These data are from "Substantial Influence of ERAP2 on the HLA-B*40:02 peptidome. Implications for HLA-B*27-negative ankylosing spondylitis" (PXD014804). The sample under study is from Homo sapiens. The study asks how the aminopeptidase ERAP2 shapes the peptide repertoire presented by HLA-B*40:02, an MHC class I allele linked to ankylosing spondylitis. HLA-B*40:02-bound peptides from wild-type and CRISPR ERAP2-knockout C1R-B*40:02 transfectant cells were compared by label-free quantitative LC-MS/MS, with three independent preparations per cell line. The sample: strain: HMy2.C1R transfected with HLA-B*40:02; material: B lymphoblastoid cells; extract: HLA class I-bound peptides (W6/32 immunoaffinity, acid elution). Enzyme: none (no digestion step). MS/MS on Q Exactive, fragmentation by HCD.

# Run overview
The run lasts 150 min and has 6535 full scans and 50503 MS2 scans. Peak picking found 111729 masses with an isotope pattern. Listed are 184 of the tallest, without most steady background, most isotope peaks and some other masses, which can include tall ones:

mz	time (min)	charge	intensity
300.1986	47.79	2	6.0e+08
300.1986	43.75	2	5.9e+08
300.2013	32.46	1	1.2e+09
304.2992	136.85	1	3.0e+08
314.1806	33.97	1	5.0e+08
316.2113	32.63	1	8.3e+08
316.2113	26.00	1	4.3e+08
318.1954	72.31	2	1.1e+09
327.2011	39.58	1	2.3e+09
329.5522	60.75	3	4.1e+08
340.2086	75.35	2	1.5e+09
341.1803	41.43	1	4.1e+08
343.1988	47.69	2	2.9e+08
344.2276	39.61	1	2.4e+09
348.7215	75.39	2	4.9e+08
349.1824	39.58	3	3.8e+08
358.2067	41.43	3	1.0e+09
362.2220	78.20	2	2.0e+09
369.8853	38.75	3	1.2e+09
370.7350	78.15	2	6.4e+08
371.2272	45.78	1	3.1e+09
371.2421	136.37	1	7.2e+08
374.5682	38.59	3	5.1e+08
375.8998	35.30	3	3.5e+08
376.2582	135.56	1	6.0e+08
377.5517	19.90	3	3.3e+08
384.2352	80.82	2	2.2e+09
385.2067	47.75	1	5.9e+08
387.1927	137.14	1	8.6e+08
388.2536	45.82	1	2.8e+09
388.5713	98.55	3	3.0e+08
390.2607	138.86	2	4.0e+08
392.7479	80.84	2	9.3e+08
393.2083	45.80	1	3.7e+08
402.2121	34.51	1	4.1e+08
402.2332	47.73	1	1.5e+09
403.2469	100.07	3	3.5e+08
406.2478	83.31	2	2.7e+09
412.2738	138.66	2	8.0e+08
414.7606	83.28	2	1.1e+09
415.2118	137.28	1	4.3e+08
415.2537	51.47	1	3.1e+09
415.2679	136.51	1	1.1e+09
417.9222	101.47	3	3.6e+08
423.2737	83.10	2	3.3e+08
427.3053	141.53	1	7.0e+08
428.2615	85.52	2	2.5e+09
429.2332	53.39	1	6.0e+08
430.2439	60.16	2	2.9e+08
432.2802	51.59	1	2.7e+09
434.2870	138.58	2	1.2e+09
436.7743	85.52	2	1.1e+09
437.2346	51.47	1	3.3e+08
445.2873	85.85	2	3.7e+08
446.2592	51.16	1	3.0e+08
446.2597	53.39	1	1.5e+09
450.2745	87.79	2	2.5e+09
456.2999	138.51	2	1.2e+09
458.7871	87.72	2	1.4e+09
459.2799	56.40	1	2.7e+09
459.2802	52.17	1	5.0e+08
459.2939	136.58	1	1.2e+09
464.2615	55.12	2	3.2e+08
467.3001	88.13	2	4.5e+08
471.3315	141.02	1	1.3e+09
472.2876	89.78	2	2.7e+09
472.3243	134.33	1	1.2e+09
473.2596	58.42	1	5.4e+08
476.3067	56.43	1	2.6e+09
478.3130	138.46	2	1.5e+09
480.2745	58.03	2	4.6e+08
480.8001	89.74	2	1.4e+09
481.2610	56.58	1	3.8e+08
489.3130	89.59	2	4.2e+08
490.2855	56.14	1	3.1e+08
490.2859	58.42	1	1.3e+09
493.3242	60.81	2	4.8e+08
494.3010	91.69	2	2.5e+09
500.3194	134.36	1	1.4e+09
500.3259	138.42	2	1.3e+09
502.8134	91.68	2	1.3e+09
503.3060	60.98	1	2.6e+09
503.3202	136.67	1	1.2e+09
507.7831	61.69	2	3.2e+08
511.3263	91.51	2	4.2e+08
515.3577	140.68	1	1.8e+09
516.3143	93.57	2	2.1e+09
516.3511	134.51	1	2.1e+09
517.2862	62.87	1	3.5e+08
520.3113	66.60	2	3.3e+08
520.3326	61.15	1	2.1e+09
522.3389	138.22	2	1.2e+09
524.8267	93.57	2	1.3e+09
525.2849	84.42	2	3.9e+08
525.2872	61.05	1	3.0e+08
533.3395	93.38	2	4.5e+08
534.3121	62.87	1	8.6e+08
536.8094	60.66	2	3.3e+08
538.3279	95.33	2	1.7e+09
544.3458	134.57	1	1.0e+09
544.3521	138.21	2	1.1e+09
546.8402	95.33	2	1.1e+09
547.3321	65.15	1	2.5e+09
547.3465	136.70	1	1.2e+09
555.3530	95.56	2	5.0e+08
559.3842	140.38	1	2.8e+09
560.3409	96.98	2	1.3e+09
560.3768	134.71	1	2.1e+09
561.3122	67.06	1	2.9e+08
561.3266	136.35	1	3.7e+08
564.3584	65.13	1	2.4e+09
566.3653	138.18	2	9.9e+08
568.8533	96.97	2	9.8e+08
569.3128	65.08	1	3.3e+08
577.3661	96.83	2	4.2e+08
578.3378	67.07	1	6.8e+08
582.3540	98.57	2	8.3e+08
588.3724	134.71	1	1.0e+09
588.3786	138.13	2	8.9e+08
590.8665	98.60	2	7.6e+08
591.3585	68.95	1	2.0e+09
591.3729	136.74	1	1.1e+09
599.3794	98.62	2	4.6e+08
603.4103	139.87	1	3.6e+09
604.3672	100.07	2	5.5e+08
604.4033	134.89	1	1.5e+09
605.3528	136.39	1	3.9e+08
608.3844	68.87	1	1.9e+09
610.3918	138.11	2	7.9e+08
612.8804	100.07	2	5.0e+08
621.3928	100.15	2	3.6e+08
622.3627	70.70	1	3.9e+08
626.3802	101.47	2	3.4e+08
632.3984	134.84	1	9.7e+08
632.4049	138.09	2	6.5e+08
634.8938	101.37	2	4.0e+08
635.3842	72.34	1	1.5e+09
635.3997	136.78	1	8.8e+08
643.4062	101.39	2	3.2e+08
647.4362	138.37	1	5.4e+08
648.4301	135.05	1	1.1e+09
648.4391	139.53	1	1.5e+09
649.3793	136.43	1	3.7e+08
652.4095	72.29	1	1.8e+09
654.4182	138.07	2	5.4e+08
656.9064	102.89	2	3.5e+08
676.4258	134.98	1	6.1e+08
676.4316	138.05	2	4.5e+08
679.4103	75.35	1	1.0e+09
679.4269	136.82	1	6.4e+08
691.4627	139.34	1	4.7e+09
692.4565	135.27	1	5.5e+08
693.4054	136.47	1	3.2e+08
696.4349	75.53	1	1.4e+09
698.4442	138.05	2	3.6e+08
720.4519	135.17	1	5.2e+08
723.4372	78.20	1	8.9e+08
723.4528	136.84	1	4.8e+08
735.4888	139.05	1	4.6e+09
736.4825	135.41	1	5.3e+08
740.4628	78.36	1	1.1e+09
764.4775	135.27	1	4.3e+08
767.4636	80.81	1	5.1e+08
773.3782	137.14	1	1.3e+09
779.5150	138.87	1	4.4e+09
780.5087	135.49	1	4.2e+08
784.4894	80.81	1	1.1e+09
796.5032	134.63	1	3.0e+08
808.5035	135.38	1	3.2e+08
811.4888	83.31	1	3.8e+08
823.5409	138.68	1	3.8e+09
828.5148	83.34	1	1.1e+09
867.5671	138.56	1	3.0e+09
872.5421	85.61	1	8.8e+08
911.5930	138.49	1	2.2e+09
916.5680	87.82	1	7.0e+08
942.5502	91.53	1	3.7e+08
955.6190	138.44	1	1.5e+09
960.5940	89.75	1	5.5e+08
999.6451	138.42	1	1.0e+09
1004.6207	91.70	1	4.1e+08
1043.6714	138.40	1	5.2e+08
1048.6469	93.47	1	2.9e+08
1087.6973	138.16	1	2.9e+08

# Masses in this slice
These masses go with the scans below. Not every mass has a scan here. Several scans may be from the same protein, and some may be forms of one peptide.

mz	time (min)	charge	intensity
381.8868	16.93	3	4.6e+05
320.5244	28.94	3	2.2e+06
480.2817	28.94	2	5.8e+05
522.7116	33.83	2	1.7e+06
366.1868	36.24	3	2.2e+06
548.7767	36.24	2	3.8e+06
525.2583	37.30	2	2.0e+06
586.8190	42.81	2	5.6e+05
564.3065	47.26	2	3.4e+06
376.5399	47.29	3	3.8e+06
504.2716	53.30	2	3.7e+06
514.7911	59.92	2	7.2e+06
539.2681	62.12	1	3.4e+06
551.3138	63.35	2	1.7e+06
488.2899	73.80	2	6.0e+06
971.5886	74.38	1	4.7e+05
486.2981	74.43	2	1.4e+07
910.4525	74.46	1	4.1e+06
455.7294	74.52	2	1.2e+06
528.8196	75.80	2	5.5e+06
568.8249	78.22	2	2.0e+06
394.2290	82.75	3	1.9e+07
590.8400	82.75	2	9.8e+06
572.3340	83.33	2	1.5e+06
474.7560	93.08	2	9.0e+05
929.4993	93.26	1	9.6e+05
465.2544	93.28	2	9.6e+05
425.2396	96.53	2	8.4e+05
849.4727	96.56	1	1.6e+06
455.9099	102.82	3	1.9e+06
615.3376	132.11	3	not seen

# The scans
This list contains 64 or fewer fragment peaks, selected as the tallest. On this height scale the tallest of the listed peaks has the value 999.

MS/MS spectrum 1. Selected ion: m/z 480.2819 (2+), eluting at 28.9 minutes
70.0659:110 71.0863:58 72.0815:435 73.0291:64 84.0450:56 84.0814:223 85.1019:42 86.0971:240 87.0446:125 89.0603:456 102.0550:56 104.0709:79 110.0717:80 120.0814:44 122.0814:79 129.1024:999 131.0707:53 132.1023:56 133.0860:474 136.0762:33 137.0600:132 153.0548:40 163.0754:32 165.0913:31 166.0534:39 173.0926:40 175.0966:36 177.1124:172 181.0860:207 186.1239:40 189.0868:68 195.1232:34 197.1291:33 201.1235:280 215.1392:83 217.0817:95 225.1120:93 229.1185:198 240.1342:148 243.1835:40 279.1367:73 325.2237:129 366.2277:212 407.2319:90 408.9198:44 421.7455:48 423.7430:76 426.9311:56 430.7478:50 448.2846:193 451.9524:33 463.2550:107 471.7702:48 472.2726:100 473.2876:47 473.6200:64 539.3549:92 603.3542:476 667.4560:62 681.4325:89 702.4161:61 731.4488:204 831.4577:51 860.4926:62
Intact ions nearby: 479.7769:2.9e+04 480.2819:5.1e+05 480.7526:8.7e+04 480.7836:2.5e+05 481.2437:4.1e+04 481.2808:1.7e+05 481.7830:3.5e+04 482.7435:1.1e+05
Putative peptide: VEKPVKM[Oxidation]L
Posterior probability: 0.99
Next best: none close
Protein: Golgi reassembly-stacking protein 2 (GORASP2, Q9H8Y8)
Labelled peaks:
603.3542	y(5)
72.0815	immonium V
201.1235	a(2)
86.0971	immonium L/I
84.0814	immonium K-17
366.2277	y(6)^2
731.4488	y(6)
229.1185	b(2)
448.2846	p-64^2
325.2237	int KPV
70.0659	immonium P
539.3549	y(5)-64
407.2319	y(3)
681.4325	b(6)
215.1392	y(2)-64
279.1367	y(2)
860.4926	y(7)
84.0450	immonium E-18
102.0550	immonium E
132.1023	y(1)
430.7478	y(7)^2
471.7702	p-17^2
421.7455	y(7)-18^2

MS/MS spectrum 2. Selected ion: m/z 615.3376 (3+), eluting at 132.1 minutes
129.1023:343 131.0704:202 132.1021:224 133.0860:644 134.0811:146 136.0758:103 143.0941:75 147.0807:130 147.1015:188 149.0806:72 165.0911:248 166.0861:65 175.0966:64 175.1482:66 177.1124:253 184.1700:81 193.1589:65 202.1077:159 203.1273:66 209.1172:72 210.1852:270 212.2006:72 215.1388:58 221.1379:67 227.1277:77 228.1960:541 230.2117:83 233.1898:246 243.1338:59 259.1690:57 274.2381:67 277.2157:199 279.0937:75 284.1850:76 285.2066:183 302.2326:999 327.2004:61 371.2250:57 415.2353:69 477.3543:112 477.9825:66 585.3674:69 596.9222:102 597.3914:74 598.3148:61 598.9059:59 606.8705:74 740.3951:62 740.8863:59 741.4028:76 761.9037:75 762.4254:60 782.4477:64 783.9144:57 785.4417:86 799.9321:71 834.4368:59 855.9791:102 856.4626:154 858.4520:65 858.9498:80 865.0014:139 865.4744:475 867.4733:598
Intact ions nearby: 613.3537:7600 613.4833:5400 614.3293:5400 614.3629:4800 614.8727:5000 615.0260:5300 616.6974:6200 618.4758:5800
Putative peptide: no confident match

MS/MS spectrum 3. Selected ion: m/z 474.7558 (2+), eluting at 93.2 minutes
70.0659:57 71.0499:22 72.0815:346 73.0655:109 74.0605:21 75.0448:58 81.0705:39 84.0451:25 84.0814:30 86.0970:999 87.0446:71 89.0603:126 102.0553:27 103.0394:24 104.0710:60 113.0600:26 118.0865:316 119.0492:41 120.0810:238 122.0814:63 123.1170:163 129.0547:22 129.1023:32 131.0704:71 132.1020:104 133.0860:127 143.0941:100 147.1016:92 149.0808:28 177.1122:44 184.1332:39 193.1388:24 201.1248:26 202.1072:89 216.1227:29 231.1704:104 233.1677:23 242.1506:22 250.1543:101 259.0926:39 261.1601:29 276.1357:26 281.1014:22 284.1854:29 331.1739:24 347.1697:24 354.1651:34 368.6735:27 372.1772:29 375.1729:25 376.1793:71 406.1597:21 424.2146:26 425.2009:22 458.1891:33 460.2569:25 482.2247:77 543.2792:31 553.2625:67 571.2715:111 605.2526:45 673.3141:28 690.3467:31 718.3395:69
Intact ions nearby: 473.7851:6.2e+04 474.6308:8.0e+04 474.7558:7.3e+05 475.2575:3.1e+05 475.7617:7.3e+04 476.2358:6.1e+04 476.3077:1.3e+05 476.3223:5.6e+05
Putative peptide: EEIAGAFLV
Posterior probability: 0.98
Next best: none close
Protein: FIGNL1-interacting regulator of recombination and mitosis (FIRRM, Q9NSG2)
Labelled peaks:
86.0970	immonium L/I
72.0815	immonium V
118.0865	y(1)
120.0810	immonium F
571.2715	b(6)
231.1704	y(2)
482.2247	b(5)-18
718.3395	b(7)
553.2625	b(6)-18
259.0926	b(2)
354.1651	b(3)-18
690.3467	a(7)
543.2792	a(6)
261.1601	int FL
372.1772	b(3)
102.0553	a(1)
276.1357	int GAF
84.0451	immonium E-18
347.1697	int AGAF
242.1506	int IAG
425.2009	b(4)-18

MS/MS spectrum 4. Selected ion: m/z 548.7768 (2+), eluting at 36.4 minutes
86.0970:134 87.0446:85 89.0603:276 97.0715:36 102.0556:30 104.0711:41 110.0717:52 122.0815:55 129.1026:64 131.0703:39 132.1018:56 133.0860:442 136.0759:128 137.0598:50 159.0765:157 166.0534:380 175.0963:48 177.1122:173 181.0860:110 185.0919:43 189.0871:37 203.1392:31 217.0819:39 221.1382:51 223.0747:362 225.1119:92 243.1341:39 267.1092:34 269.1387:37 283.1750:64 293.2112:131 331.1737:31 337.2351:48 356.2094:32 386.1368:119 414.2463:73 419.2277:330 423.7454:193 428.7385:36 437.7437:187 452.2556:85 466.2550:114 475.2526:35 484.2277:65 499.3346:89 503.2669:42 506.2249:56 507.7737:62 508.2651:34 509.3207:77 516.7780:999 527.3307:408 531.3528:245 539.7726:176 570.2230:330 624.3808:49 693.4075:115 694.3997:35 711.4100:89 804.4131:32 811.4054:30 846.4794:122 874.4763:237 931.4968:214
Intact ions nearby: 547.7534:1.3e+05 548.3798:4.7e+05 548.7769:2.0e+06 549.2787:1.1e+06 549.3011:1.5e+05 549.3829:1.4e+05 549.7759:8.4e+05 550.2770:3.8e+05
Putative peptide: REKLPSYGM[Oxidation]
Posterior probability: 0.99
Next best: none close
Protein: ATP-dependent DNA/RNA helicase DHX36 (DHX36, Q9H2U1)
Labelled peaks:
516.7780	p-64^2
527.3307	b(4)
166.0534	y(1)
223.0747	y(2)
570.2230	y(5)
874.4763	b(7)
931.4968	b(8)
437.7437	b(7)^2
539.7726	p-18^2
159.0765	y(2)-64
86.0970	immonium L/I
136.0759	immonium Y
846.4794	a(7)
386.1368	y(3)
693.4075	b(6)-18
466.2550	b(8)^2
499.3346	a(4)
711.4100	b(6)
509.3207	b(4)-18
414.2463	b(3)
506.2249	y(5)-64
624.3808	b(5)
185.0919	int PS
428.7385	b(7)-18^2
694.3997	b(6)-17
356.2094	b(6)^2
102.0556	immonium E
811.4054	y(7)

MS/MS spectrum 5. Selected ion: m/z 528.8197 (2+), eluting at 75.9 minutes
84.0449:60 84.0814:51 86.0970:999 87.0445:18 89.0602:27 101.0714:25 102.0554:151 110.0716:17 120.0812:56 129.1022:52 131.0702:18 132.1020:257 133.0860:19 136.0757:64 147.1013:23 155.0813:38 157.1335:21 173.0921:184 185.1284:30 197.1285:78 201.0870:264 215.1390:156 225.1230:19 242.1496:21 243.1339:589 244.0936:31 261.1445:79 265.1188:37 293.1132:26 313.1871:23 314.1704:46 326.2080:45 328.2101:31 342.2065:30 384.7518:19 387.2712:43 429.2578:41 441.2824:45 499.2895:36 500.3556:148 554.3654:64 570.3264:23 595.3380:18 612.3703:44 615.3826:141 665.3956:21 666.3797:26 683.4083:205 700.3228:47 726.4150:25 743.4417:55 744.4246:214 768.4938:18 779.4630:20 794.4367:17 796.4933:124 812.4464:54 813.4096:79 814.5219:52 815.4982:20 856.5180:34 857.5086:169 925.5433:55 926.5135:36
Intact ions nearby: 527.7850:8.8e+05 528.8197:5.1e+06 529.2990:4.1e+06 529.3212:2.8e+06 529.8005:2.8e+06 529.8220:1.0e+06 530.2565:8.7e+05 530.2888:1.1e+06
Putative peptide: LEKQLAIEL
Posterior probability: 0.95
Next best: none close
Protein: Serine/threonine-protein kinase N1 (PKN1, Q16512)
Labelled peaks:
86.0970	immonium L/I
243.1339	b(2)
132.1020	y(1)
683.4083	b(6)
215.1390	a(2)
102.0554	immonium E
796.4933	b(7)
261.1445	y(2)
84.0449	immonium E-18
925.5433	b(8)
84.0814	immonium K-17
441.2824	int KQLA
612.3703	b(5)
499.2895	b(4)
926.5135	y(8)-17
185.1284	int LA
342.2065	b(6)^2
666.3797	b(6)-17
101.0714	immonium Q
313.1871	int QLA
665.3956	b(6)-18
242.1496	int QL
157.1335	int LA-28
779.4630	b(7)-17
225.1230	b(2)-18
768.4938	a(7)
Probable second peptide in the scan: AEIEDIRVL, charge 2, m/z 529.30; its peaks: b(2) 201.0870, b(3) 314.1704, y(3) 387.2712, y(4) 500.3556, y(5) 615.3826, y(6) 744.4246, y(7) 857.5086

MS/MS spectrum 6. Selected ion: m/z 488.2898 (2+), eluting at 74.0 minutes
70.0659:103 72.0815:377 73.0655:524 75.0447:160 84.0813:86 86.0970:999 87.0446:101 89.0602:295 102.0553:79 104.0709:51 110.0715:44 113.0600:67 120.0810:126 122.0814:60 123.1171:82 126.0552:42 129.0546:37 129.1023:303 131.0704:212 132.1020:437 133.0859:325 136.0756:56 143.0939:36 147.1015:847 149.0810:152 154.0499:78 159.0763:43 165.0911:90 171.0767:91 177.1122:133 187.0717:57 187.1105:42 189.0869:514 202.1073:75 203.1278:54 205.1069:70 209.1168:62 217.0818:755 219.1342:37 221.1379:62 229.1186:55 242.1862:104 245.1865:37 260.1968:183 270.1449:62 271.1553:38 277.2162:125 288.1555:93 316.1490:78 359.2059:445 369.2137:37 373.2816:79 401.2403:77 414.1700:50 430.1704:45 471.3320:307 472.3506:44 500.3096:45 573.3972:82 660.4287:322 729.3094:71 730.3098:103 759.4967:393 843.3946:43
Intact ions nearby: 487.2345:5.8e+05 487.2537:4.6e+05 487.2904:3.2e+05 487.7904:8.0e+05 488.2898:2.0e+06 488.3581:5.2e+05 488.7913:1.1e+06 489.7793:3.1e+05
Putative peptide: SEVSTVLKL
Posterior probability: 0.99
Next best: none close
Protein: Serine/threonine-protein kinase N1 (PKN1, Q16512)
Labelled peaks:
86.0970	immonium L/I
217.0818	b(2)
189.0869	a(2)
132.1020	y(1)
759.4967	y(7)
72.0815	immonium V
660.4287	y(6)
260.1968	y(2)
242.1862	y(2)-18
288.1555	a(3)
84.0813	immonium K-17
573.3972	y(5)
373.2816	y(3)
102.0553	immonium E
316.1490	b(3)
401.2403	int STVL
229.1186	int EV
472.3506	y(4)

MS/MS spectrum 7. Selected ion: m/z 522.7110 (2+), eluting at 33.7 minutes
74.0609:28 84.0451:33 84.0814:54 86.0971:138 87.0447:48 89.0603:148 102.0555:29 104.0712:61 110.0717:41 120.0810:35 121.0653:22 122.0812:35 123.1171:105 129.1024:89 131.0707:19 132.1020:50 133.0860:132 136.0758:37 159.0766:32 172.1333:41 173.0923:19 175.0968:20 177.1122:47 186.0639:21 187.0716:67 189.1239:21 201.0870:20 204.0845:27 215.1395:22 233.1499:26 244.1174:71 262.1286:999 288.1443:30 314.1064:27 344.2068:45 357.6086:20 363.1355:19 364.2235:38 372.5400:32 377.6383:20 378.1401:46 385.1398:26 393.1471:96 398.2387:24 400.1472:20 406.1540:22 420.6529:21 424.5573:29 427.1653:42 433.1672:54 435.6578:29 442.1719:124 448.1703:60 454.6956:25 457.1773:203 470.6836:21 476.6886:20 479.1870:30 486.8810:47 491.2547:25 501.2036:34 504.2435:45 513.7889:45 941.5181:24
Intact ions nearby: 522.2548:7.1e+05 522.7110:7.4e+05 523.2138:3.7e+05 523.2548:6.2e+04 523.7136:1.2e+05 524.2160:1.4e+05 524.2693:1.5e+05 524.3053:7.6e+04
Putative peptide: no peptide assigned

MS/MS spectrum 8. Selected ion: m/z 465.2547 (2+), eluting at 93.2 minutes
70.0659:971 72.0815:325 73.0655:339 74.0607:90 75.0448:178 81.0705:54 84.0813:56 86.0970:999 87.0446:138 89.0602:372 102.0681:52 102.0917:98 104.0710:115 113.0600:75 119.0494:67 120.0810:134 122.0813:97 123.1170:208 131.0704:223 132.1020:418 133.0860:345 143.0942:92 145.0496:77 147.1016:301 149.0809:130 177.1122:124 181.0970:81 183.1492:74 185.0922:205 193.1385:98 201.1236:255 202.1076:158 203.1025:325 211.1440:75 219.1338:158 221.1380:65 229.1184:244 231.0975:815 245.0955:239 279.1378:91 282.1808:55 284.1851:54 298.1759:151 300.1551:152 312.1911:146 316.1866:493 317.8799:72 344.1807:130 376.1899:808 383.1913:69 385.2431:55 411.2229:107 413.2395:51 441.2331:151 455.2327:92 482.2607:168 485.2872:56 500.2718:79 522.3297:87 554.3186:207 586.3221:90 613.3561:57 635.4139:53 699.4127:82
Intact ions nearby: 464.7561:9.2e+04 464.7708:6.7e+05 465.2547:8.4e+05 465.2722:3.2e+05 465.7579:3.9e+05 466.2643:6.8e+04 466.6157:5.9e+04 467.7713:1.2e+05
Putative peptide: TEIPLPM[Oxidation]L
Posterior probability: 0.99
Next best: none close
Protein: Septin-1 (SEPTIN1, Q8WYJ6)
Labelled peaks:
86.0970	immonium L/I
70.0659	immonium P
231.0975	b(2)
376.1899	y(3)
316.1866	a(3)
132.1020	y(1)
203.1025	a(2)
245.0955	int PM[Oxidation]
554.3186	b(5)
441.2331	b(4)
312.1911	y(3)-64
344.1807	b(3)
455.2327	int PLPM[Oxidation]
279.1378	y(2)
74.0607	a(1)
586.3221	y(5)
522.3297	y(5)-64
699.4127	y(6)
211.1440	int IP
183.1492	int IP-28
635.4139	y(6)-64
413.2395	a(4)

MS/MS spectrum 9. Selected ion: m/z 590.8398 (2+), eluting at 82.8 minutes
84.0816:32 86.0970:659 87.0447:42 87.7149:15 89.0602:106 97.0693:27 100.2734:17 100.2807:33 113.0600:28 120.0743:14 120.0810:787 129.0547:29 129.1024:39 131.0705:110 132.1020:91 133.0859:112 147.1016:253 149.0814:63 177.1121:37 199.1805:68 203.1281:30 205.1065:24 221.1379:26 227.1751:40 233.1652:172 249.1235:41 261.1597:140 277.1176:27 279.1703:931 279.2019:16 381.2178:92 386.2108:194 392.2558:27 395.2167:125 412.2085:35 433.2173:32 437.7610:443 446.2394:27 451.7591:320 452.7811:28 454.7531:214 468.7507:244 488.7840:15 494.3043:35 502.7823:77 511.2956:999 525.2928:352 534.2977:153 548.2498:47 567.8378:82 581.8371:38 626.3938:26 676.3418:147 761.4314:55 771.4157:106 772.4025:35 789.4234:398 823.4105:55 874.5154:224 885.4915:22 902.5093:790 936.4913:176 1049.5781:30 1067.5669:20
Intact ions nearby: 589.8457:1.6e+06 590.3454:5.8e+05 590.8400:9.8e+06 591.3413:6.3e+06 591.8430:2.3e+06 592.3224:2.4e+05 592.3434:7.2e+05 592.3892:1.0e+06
Putative peptide: FERDKLIFL
Posterior probability: 0.99
Next best: none close
Protein: Dynein axonemal heavy chain 17 (DNAH17, Q9UFH2)
Labelled peaks:
279.1703	y(2)
902.5093	b(7)
120.0810	immonium F
86.0970	immonium L/I
789.4234	b(6)
525.2928	b(8)^2
451.7591	b(7)^2
874.5154	a(7)
386.2108	b(6)-18^2
676.3418	b(5)
261.1597	y(2)-18
395.2167	b(6)^2
771.4157	b(6)-18
132.1020	y(1)
199.1805	int LI-28
761.4314	a(6)
548.2498	b(4)
249.1235	a(2)
227.1751	int LI
581.8371	p-18^2
772.4025	b(6)-17
84.0816	immonium K-17
433.2173	b(3)
1049.5781	b(8)
452.7811	y(7)^2
392.2558	y(3)
277.1176	b(2)
885.4915	b(7)-17

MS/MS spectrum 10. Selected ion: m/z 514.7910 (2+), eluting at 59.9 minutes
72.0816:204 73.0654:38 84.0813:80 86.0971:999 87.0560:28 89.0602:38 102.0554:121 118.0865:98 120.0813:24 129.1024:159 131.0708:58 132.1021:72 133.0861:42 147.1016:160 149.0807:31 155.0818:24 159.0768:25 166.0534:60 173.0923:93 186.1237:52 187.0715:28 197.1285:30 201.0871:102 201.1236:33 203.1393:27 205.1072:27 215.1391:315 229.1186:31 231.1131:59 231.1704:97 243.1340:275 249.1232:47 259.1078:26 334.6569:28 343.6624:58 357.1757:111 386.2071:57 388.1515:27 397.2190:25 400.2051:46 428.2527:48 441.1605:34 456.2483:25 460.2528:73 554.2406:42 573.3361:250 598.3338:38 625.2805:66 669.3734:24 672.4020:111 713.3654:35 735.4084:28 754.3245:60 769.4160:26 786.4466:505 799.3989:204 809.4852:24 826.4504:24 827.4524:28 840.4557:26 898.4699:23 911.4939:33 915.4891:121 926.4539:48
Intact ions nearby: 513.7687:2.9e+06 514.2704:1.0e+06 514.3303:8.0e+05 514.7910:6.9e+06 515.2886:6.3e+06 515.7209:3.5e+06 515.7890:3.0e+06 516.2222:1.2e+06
Putative peptide: LENVIRDAV
Posterior probability: 0.99
Next best: none close
Protein: Histone H4 (H4C1, P62805)
Labelled peaks:
86.0971	immonium L/I
786.4466	y(7)
215.1391	a(2)
243.1340	b(2)
573.3361	y(5)
72.0816	immonium V
102.0554	immonium E
915.4891	y(8)
357.1757	b(3)
672.4020	y(6)
118.0865	y(1)
460.2528	y(4)
428.2527	a(4)
911.4939	b(8)
87.0560	immonium N
187.0715	int DA
769.4160	y(7)-17
840.4557	b(7)
159.0768	int DA-28
456.2483	b(4)
898.4699	y(8)-17

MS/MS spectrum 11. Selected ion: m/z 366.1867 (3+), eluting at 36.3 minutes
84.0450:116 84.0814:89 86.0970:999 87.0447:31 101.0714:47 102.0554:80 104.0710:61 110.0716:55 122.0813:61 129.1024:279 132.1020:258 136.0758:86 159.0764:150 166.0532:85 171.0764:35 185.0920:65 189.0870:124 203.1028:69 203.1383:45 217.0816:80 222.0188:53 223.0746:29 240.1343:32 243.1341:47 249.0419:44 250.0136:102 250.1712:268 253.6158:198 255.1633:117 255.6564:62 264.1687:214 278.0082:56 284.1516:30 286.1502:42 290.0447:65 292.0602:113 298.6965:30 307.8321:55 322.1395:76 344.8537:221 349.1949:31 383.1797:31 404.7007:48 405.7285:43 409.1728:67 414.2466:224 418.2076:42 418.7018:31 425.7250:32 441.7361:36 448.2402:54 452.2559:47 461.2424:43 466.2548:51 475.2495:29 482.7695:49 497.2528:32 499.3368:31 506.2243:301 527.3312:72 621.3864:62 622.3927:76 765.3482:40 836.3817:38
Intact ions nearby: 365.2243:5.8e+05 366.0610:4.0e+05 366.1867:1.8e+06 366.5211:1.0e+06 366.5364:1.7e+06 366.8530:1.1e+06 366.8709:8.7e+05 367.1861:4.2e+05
The same neutral mass as scan 4, in a different charge state and at about the same time. The peaks in common include that scan's b(3), b(4), b(8)^2, y(1) and y(2).
Putative peptide: REKLPSYGM[Oxidation]
Posterior probability: 0.99
Next best: none close
Protein: ATP-dependent DNA/RNA helicase DHX36 (DHX36, Q9H2U1)
Labelled peaks:
86.0970	immonium L/I
506.2243	y(5)-64
414.2466	b(3)
344.8537	p-64^3
264.1687	b(4)^2
159.0764	y(2)-64
255.1633	b(4)-18^2
84.0450	immonium E-18
84.0814	immonium K-17
136.0758	immonium Y
166.0532	y(1)
102.0554	immonium E
322.1395	y(3)-64
527.3312	b(4)
409.1728	y(4)-64
255.6564	b(4)-17^2
466.2548	b(8)^2
461.2424	int LPSY
286.1502	b(2)
499.3368	a(4)
223.0746	y(2)

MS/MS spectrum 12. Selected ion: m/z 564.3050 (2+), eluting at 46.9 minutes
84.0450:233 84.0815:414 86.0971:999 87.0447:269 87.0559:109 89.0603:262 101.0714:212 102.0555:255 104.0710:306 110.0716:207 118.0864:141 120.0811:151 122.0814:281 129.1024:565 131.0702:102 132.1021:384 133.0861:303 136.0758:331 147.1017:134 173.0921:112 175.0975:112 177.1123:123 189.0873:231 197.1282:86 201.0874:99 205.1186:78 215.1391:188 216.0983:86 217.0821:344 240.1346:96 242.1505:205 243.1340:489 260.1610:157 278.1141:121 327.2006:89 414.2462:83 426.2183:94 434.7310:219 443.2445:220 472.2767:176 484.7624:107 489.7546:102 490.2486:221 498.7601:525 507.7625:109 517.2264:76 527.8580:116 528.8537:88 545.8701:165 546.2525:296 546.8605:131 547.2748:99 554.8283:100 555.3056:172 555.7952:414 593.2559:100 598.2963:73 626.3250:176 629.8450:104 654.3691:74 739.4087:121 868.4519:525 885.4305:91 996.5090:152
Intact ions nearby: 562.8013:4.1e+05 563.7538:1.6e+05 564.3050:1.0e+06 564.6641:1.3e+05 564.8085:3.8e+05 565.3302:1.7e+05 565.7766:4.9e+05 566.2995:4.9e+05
Putative peptide: KERPDLEQL
Posterior probability: 0.99
Next best: none close
Protein: Dynein axonemal heavy chain 17 (DNAH17, Q9UFH2)
Labelled peaks:
86.0971	immonium L/I
498.7601	b(8)^2
868.4519	b(7)
243.1340	y(2)-17
555.7952	p-17^2
84.0815	immonium K-17
132.1021	y(1)
102.0555	immonium E
84.0450	immonium E-18
490.2486	b(8)-17^2
434.7310	b(7)^2
101.0714	immonium Q
242.1505	y(2)-18
626.3250	b(5)
555.3056	p-18^2
260.1610	y(2)
996.5090	b(8)
739.4087	b(6)
489.7546	b(8)-18^2
240.1346	b(2)-18
426.2183	b(7)-17^2
414.2462	b(3)

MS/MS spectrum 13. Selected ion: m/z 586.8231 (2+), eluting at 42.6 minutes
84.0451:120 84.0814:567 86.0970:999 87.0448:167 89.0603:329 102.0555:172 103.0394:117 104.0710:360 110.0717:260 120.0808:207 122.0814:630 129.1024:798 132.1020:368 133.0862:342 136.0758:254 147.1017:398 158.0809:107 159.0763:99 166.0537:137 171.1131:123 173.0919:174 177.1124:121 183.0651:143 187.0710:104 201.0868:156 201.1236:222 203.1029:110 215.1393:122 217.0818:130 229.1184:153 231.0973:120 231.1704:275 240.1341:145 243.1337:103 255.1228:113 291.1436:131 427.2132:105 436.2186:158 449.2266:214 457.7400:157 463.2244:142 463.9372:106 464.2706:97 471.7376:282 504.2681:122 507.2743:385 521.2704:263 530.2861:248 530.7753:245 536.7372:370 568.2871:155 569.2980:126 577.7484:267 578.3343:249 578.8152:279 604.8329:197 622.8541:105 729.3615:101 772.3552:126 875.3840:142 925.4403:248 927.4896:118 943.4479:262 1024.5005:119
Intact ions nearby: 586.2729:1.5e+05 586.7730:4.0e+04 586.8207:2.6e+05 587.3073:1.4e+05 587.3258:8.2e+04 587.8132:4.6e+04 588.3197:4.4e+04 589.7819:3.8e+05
Putative peptide: unassigned

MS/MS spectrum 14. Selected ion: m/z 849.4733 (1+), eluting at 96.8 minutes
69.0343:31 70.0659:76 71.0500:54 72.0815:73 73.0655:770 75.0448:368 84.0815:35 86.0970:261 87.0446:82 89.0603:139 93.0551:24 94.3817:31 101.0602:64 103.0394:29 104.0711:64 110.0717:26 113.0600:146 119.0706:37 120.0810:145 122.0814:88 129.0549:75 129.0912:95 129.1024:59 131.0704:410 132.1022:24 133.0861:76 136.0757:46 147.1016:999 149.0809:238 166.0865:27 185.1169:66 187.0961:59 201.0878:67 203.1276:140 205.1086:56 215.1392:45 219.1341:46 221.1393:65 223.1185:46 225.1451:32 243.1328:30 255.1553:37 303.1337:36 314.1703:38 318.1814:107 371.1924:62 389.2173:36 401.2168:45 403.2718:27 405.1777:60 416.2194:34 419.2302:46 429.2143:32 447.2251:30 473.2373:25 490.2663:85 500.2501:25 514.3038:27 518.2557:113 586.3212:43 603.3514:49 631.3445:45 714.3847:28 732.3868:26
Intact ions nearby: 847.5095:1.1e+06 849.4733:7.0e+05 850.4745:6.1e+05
Putative peptide: AEIGFLTV
Posterior probability: 0.90
Next best: none close
Protein: Dynein axonemal heavy chain 17 (DNAH17, Q9UFH2)
Labelled peaks:
86.0970	immonium L/I
120.0810	immonium F
518.2557	b(5)
490.2663	a(5)
72.0815	immonium V
201.0878	b(2)
371.1924	b(4)
603.3514	a(6)
219.1341	y(2)
631.3445	b(6)
314.1703	b(3)
714.3847	b(7)-18
732.3868	b(7)
500.2501	b(5)-18

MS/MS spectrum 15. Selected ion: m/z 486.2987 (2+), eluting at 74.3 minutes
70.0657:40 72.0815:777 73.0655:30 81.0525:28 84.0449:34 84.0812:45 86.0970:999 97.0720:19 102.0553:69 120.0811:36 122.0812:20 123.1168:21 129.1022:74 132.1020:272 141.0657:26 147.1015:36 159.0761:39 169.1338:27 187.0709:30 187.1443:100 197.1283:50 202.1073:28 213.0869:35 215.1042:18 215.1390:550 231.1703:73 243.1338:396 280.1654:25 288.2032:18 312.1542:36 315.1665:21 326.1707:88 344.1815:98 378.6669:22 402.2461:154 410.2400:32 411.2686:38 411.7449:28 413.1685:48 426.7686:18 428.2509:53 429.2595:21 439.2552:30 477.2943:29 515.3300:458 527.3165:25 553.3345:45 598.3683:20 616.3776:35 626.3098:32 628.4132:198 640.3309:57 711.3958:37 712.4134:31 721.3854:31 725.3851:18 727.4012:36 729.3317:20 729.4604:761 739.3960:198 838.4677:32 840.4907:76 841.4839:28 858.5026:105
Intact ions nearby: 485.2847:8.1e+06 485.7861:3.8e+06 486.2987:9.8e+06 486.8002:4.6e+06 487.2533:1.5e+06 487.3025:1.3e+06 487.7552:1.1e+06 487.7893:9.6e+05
Putative peptide: LETIINRL
Posterior probability: 0.98
Next best: none close
Protein: 5'-AMP-activated protein kinase subunit gamma-1 (PRKAG1, P54619)
Labelled peaks:
86.0970	immonium L/I
729.4604	y(6)
215.1390	a(2)
515.3300	y(4)
243.1338	b(2)
132.1020	y(1)
628.4132	y(5)
402.2461	y(3)
858.5026	y(7)
344.1815	b(3)
326.1707	b(3)-18
840.4907	b(7)
102.0553	immonium E
84.0449	immonium E-18
439.2552	b(4)-18
477.2943	p-18^2
411.7449	b(7)-18^2
841.4839	y(7)-17
288.2032	y(2)

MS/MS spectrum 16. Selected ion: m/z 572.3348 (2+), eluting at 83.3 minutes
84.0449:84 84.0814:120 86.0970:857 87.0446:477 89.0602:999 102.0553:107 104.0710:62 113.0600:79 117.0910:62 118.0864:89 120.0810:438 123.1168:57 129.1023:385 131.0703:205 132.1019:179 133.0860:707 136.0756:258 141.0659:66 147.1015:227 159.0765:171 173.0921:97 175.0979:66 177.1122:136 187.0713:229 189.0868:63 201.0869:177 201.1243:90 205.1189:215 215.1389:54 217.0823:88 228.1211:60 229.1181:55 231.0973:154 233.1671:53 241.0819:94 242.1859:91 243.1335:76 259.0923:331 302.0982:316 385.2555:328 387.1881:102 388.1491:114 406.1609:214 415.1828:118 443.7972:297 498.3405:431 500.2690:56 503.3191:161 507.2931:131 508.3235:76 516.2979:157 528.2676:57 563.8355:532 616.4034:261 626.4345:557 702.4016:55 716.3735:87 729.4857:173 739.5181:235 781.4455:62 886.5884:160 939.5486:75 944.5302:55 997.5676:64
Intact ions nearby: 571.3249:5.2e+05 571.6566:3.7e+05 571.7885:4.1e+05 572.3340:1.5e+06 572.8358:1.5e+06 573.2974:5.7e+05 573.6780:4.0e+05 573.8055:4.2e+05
Putative peptide: GEDLIIKGISV
Posterior probability: 0.99
Next best: none close
Protein: TAR DNA-binding protein 43 (TARDBP, Q13148)
Labelled peaks:
86.0970	immonium L/I
302.0982	b(3)
616.4034	y(6)
187.0713	b(2)
205.1189	y(2)
729.4857	y(7)
159.0765	a(2)
503.3191	y(5)
84.0814	immonium K-17
415.1828	b(4)
102.0553	immonium E
387.1881	a(4)
118.0864	y(1)
84.0449	immonium E-18
939.5486	b(9)
528.2676	b(5)
500.2690	a(5)

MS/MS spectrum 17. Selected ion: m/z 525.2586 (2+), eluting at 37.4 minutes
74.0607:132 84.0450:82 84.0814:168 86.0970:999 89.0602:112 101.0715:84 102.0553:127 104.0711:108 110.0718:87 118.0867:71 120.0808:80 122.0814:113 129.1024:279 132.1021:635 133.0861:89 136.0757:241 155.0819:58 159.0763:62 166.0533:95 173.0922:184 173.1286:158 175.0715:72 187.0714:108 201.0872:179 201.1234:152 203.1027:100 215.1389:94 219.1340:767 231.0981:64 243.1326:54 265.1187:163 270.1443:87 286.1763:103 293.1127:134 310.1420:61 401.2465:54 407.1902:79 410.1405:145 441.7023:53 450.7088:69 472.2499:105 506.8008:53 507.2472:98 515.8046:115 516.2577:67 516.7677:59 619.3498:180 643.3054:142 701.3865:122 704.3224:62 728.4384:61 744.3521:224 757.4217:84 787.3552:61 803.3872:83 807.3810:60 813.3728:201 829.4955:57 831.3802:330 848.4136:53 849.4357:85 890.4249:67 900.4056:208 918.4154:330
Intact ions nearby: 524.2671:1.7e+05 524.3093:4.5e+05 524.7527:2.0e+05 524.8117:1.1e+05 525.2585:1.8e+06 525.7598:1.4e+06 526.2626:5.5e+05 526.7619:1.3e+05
Putative peptide: LEREDTSSL
Posterior probability: 0.99
Next best: none close
Protein: Bromo adjacent homology domain-containing 1 protein (BAHD1, Q8TBE0)
Labelled peaks:
86.0970	immonium L/I
219.1340	y(2)
132.1021	y(1)
831.3802	b(7)
918.4154	b(8)
744.3521	b(6)
900.4056	b(8)-18
813.3728	b(7)-18
201.1234	y(2)-18
643.3054	b(5)
74.0607	immonium T
102.0553	immonium E
215.1389	a(2)
803.3872	a(7)
84.0450	immonium E-18
407.1902	b(7)-18^2
175.0715	int SS
450.7088	b(8)-18^2
890.4249	a(8)
516.2577	p-18^2
807.3810	y(7)
243.1326	b(2)

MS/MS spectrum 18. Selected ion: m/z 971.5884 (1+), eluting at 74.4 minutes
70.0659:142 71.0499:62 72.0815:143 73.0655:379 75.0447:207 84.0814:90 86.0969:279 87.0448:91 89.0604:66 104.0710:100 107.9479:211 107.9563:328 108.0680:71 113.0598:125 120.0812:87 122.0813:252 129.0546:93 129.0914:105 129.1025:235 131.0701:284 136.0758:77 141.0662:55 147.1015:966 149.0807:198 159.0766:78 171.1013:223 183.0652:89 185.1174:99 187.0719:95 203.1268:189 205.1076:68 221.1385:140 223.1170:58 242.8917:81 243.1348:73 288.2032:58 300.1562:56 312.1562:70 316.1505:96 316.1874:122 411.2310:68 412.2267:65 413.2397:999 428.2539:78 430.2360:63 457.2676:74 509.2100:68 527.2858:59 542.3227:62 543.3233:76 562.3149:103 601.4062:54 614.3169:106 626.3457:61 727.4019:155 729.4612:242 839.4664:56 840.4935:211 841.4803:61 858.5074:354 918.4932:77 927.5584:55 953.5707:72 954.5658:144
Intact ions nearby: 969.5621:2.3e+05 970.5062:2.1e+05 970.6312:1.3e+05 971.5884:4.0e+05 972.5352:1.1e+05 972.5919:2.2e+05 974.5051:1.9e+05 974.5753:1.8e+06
The same neutral mass as scan 15, in a different charge state and at about the same time. Shared peaks include that scan's b(2), b(7), y(2), y(6) and y(7).
Putative peptide: LETIINRL
Posterior probability: 0.95
Next best: none close
Protein: 5'-AMP-activated protein kinase subunit gamma-1 (PRKAG1, P54619)
Labelled peaks:
858.5074	y(7)
86.0969	immonium L/I
729.4612	y(6)
840.4935	b(7)
954.5658	p-17
316.1874	a(3)
457.2676	b(4)
243.1348	b(2)
953.5707	p-18
841.4803	y(7)-17
288.2032	y(2)

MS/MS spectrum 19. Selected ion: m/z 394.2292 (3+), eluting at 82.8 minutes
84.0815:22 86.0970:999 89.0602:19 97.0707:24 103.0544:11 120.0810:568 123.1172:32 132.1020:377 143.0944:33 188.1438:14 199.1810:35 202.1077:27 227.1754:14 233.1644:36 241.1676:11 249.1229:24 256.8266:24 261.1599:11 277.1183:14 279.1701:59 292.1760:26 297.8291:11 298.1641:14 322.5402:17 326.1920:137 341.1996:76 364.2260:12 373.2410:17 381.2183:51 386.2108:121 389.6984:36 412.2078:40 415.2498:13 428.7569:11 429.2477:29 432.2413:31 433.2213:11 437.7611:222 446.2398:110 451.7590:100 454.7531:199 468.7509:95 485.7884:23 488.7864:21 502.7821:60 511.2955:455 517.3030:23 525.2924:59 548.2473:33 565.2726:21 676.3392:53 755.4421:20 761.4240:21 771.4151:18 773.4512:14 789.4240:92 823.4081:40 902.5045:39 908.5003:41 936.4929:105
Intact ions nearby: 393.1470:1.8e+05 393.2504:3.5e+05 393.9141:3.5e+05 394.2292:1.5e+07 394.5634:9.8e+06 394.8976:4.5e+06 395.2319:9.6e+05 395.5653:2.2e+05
The same neutral mass as scan 9, at another charge and at about the same time. Recurring here: that scan's b(4), b(5), b(6), b(7), b(7)^2, b(8)^2, y(1) and y(2).
Putative peptide: FERDKLIFL
Posterior probability: 0.99
Next best: none close
Protein: Dynein axonemal heavy chain 17 (DNAH17, Q9UFH2)
Labelled peaks:
86.0970	immonium L/I
120.0810	immonium F
132.1020	y(1)
386.2108	b(6)-18^2
451.7590	b(7)^2
789.4240	b(6)
279.1701	y(2)
525.2924	b(8)^2
676.3392	b(5)
902.5045	b(7)
199.1810	int LI-28
548.2473	b(4)
249.1229	a(2)
517.3030	y(8)^2
84.0815	immonium K-17
771.4151	b(6)-18
227.1754	int LI
277.1183	b(2)
433.2213	b(3)
261.1599	y(2)-18

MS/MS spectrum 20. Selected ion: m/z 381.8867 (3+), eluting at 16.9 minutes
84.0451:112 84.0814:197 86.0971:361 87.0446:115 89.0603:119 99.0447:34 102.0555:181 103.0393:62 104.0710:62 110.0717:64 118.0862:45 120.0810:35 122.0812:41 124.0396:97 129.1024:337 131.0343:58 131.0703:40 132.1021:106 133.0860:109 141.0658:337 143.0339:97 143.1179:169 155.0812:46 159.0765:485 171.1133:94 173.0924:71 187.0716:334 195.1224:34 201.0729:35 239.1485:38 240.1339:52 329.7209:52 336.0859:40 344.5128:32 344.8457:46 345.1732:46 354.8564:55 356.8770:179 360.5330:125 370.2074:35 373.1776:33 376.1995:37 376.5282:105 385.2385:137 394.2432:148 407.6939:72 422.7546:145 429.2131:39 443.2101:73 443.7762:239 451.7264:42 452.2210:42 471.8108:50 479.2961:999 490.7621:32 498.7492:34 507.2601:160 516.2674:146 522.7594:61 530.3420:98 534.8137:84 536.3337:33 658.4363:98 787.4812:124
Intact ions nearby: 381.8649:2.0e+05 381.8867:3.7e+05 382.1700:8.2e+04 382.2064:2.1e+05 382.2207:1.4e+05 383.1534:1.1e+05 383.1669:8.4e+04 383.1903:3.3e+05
Putative peptide: GEAVEKNKRL
Posterior probability: 0.99
Next best: none close
Protein: Dedicator of cytokinesis protein 8 (DOCK8, Q8NF50)
Labelled peaks:
479.2961	y(8)^2
159.0765	a(2)
86.0971	immonium L/I
187.0716	b(2)
443.7762	y(7)^2
84.0814	immonium K-17
102.0555	immonium E
143.1179	int AV-28
394.2432	y(6)^2
385.2385	y(6)-18^2
787.4812	y(6)
84.0451	immonium E-18
132.1021	y(1)
530.3420	y(4)
658.4363	y(5)
171.1133	int AV
534.8137	y(9)-18^2
329.7209	y(5)^2

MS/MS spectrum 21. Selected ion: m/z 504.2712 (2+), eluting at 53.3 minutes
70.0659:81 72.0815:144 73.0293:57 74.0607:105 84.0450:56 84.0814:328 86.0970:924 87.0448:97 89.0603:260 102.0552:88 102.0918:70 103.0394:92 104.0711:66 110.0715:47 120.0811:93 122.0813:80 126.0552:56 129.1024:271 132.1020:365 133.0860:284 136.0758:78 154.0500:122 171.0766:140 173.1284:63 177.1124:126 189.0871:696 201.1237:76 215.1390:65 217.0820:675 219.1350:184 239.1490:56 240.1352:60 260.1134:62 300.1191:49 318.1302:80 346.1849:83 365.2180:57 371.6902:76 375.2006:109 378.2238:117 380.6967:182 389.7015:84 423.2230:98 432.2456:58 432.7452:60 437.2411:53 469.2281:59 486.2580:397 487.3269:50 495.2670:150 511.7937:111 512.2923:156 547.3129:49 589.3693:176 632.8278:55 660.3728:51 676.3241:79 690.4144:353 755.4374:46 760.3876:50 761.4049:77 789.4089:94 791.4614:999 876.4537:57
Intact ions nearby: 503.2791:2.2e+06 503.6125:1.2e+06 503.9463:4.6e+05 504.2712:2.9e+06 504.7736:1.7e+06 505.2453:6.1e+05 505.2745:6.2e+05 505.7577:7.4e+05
Putative peptide: SETTTRISL
Posterior probability: 0.99
Next best: none close
Protein: FIGNL1-interacting regulator of recombination and mitosis (FIRRM, Q9NSG2)
Labelled peaks:
791.4614	y(7)
86.0970	immonium L/I
189.0871	a(2)
217.0820	b(2)
132.1020	y(1)
690.4144	y(6)
219.1350	y(2)
589.3693	y(5)
495.2670	p-18^2
74.0607	immonium T
789.4089	b(7)
102.0552	immonium E
318.1302	b(3)
676.3241	b(6)
201.1237	y(2)-18
876.4537	b(8)
84.0450	immonium E-18
300.1191	b(3)-18

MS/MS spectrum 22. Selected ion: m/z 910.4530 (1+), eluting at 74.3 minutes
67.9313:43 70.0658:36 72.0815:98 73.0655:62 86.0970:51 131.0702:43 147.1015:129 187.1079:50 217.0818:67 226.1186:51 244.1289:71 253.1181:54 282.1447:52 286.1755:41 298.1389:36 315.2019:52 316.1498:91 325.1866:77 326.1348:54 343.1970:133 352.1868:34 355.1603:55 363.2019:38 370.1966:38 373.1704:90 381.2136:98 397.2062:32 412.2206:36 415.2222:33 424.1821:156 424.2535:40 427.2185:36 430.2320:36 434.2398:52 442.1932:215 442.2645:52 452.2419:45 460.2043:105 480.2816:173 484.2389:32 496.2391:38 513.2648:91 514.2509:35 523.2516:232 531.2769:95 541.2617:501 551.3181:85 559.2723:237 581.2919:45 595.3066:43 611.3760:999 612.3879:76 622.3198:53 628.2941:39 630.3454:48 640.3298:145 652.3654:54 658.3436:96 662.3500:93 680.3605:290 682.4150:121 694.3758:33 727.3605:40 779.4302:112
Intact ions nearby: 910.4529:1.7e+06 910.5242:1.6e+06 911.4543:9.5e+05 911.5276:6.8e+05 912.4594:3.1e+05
Putative peptide: SEVGSVVSF
Posterior probability: 0.99
Next best: none close
Protein: Cleavage stimulation factor subunit 2 tau variant (CSTF2T, Q9H0L4)
Labelled peaks:
541.2617	b(6)-18
559.2723	b(6)
442.1932	b(5)-18
640.3298	b(7)-18
343.1970	int VGSV
460.2043	b(5)
72.0815	immonium V
658.3436	b(7)
531.2769	a(6)
316.1498	b(3)
373.1704	b(4)
244.1289	int VGS
217.0818	b(2)
355.1603	b(4)-18
253.1181	y(2)
226.1186	int VGS-18
630.3454	a(7)
595.3066	y(6)
286.1755	int SVV
727.3605	b(8)-18
352.1868	y(3)
694.3758	y(7)
Probable second peptide in the scan: VEAPPSVVL, charge 1, m/z 910.52; its peaks: b(4) 397.2062, b(6) 581.2919, y(6) 611.3760, b(7) 680.3605, y(7) 682.4150, b(8) 779.4302

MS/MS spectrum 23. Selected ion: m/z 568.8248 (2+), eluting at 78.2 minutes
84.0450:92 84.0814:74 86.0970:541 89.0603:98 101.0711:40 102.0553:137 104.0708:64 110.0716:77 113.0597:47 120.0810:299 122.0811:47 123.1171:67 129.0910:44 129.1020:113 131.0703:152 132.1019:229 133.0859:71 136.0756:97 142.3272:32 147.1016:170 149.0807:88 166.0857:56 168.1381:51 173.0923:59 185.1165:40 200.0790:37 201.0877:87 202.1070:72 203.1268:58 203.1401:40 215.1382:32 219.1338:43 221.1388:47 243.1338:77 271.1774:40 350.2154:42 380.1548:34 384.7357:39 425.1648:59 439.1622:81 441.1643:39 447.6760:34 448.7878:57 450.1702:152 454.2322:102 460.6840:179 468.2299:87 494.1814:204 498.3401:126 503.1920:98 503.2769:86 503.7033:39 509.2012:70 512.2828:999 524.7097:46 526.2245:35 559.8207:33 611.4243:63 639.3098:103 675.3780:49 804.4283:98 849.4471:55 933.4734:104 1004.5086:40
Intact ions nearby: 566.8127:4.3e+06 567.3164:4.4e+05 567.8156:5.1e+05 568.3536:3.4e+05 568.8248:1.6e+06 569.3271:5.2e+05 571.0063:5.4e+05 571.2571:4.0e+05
Putative peptide: [Gln->pyro-Glu]-QERELPLRL
Posterior probability: 0.99
Next best: none close
Protein: Bromo adjacent homology domain-containing 1 protein (BAHD1, Q8TBE0)
Labelled peaks:
86.0970	immonium L/I
132.1019	y(1)
102.0553	immonium E
498.3401	y(4)
639.3098	b(5)
84.0450	a(1)
503.2769	b(8)^2
509.2012	b(4)-17
611.4243	y(5)
448.7878	y(7)^2
849.4471	b(7)
101.0711	immonium Q
271.1774	y(2)-17
526.2245	b(4)
380.1548	b(3)-17
559.8207	p-18^2

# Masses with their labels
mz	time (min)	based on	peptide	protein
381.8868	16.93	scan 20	GEAVEKNKRL	DOCK8
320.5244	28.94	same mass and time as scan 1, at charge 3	VEKPVKM[Oxidation]L	GORASP2
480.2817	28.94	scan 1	VEKPVKM[Oxidation]L	GORASP2
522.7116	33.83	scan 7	unassigned	-
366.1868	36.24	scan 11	REKLPSYGM[Oxidation]	DHX36
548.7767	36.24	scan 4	REKLPSYGM[Oxidation]	DHX36
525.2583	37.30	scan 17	LEREDTSSL	BAHD1
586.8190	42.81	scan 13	unassigned	-
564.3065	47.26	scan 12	KERPDLEQL	DNAH17
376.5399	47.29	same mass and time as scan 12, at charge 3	KERPDLEQL	DNAH17
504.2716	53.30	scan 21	SETTTRISL	FIRRM
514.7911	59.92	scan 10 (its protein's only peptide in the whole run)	LENVIRDAV	H4C1 (rests on one peptide)
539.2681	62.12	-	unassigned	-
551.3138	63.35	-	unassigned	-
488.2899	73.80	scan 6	SEVSTVLKL	PKN1
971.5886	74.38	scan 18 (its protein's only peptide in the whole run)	LETIINRL	PRKAG1 (rests on one peptide)
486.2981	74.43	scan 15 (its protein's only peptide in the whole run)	LETIINRL	PRKAG1 (rests on one peptide)
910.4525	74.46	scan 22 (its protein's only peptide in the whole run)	SEVGSVVSF	CSTF2T (rests on one peptide)
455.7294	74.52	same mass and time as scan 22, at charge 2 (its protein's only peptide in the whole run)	SEVGSVVSF	CSTF2T (rests on one peptide)
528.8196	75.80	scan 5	LEKQLAIEL	PKN1
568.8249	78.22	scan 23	[Gln->pyro-Glu]-QERELPLRL	BAHD1
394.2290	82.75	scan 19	FERDKLIFL	DNAH17
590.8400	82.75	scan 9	FERDKLIFL	DNAH17
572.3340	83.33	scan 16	GEDLIIKGISV	TARDBP
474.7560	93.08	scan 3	EEIAGAFLV	FIRRM
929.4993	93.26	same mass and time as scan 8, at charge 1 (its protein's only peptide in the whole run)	TEIPLPM[Oxidation]L	SEPTIN1 (rests on one peptide)
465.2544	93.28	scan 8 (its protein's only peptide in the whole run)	TEIPLPM[Oxidation]L	SEPTIN1 (rests on one peptide)
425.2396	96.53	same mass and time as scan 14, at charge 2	AEIGFLTV	DNAH17
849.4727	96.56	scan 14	AEIGFLTV	DNAH17
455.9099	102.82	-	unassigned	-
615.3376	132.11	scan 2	unassigned	-

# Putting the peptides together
- Scans 3 and 21: 2 peptides of FIGNL1-interacting regulator of recombination and mitosis (FIRRM, Q9NSG2). These scans cover residues 300-308 and 371-379 of its 853 residues.
- Scans 5 and 6: 2 peptides of Serine/threonine-protein kinase N1 (PKN1, Q16512). These scans cover residues 131-139 and 389-397 of its 942 residues.
- Scans 9, 12, 14 and 19: 3 peptides of Dynein axonemal heavy chain 17 (DNAH17, Q9UFH2). These scans cover residues 3569-3577, 3723-3731 and 4159-4166 of its 4462 residues.
- Scans 17 and 23: 2 peptides of Bromo adjacent homology domain-containing 1 protein (BAHD1, Q8TBE0). These scans cover residues 132-140 and 217-225 of its 780 residues.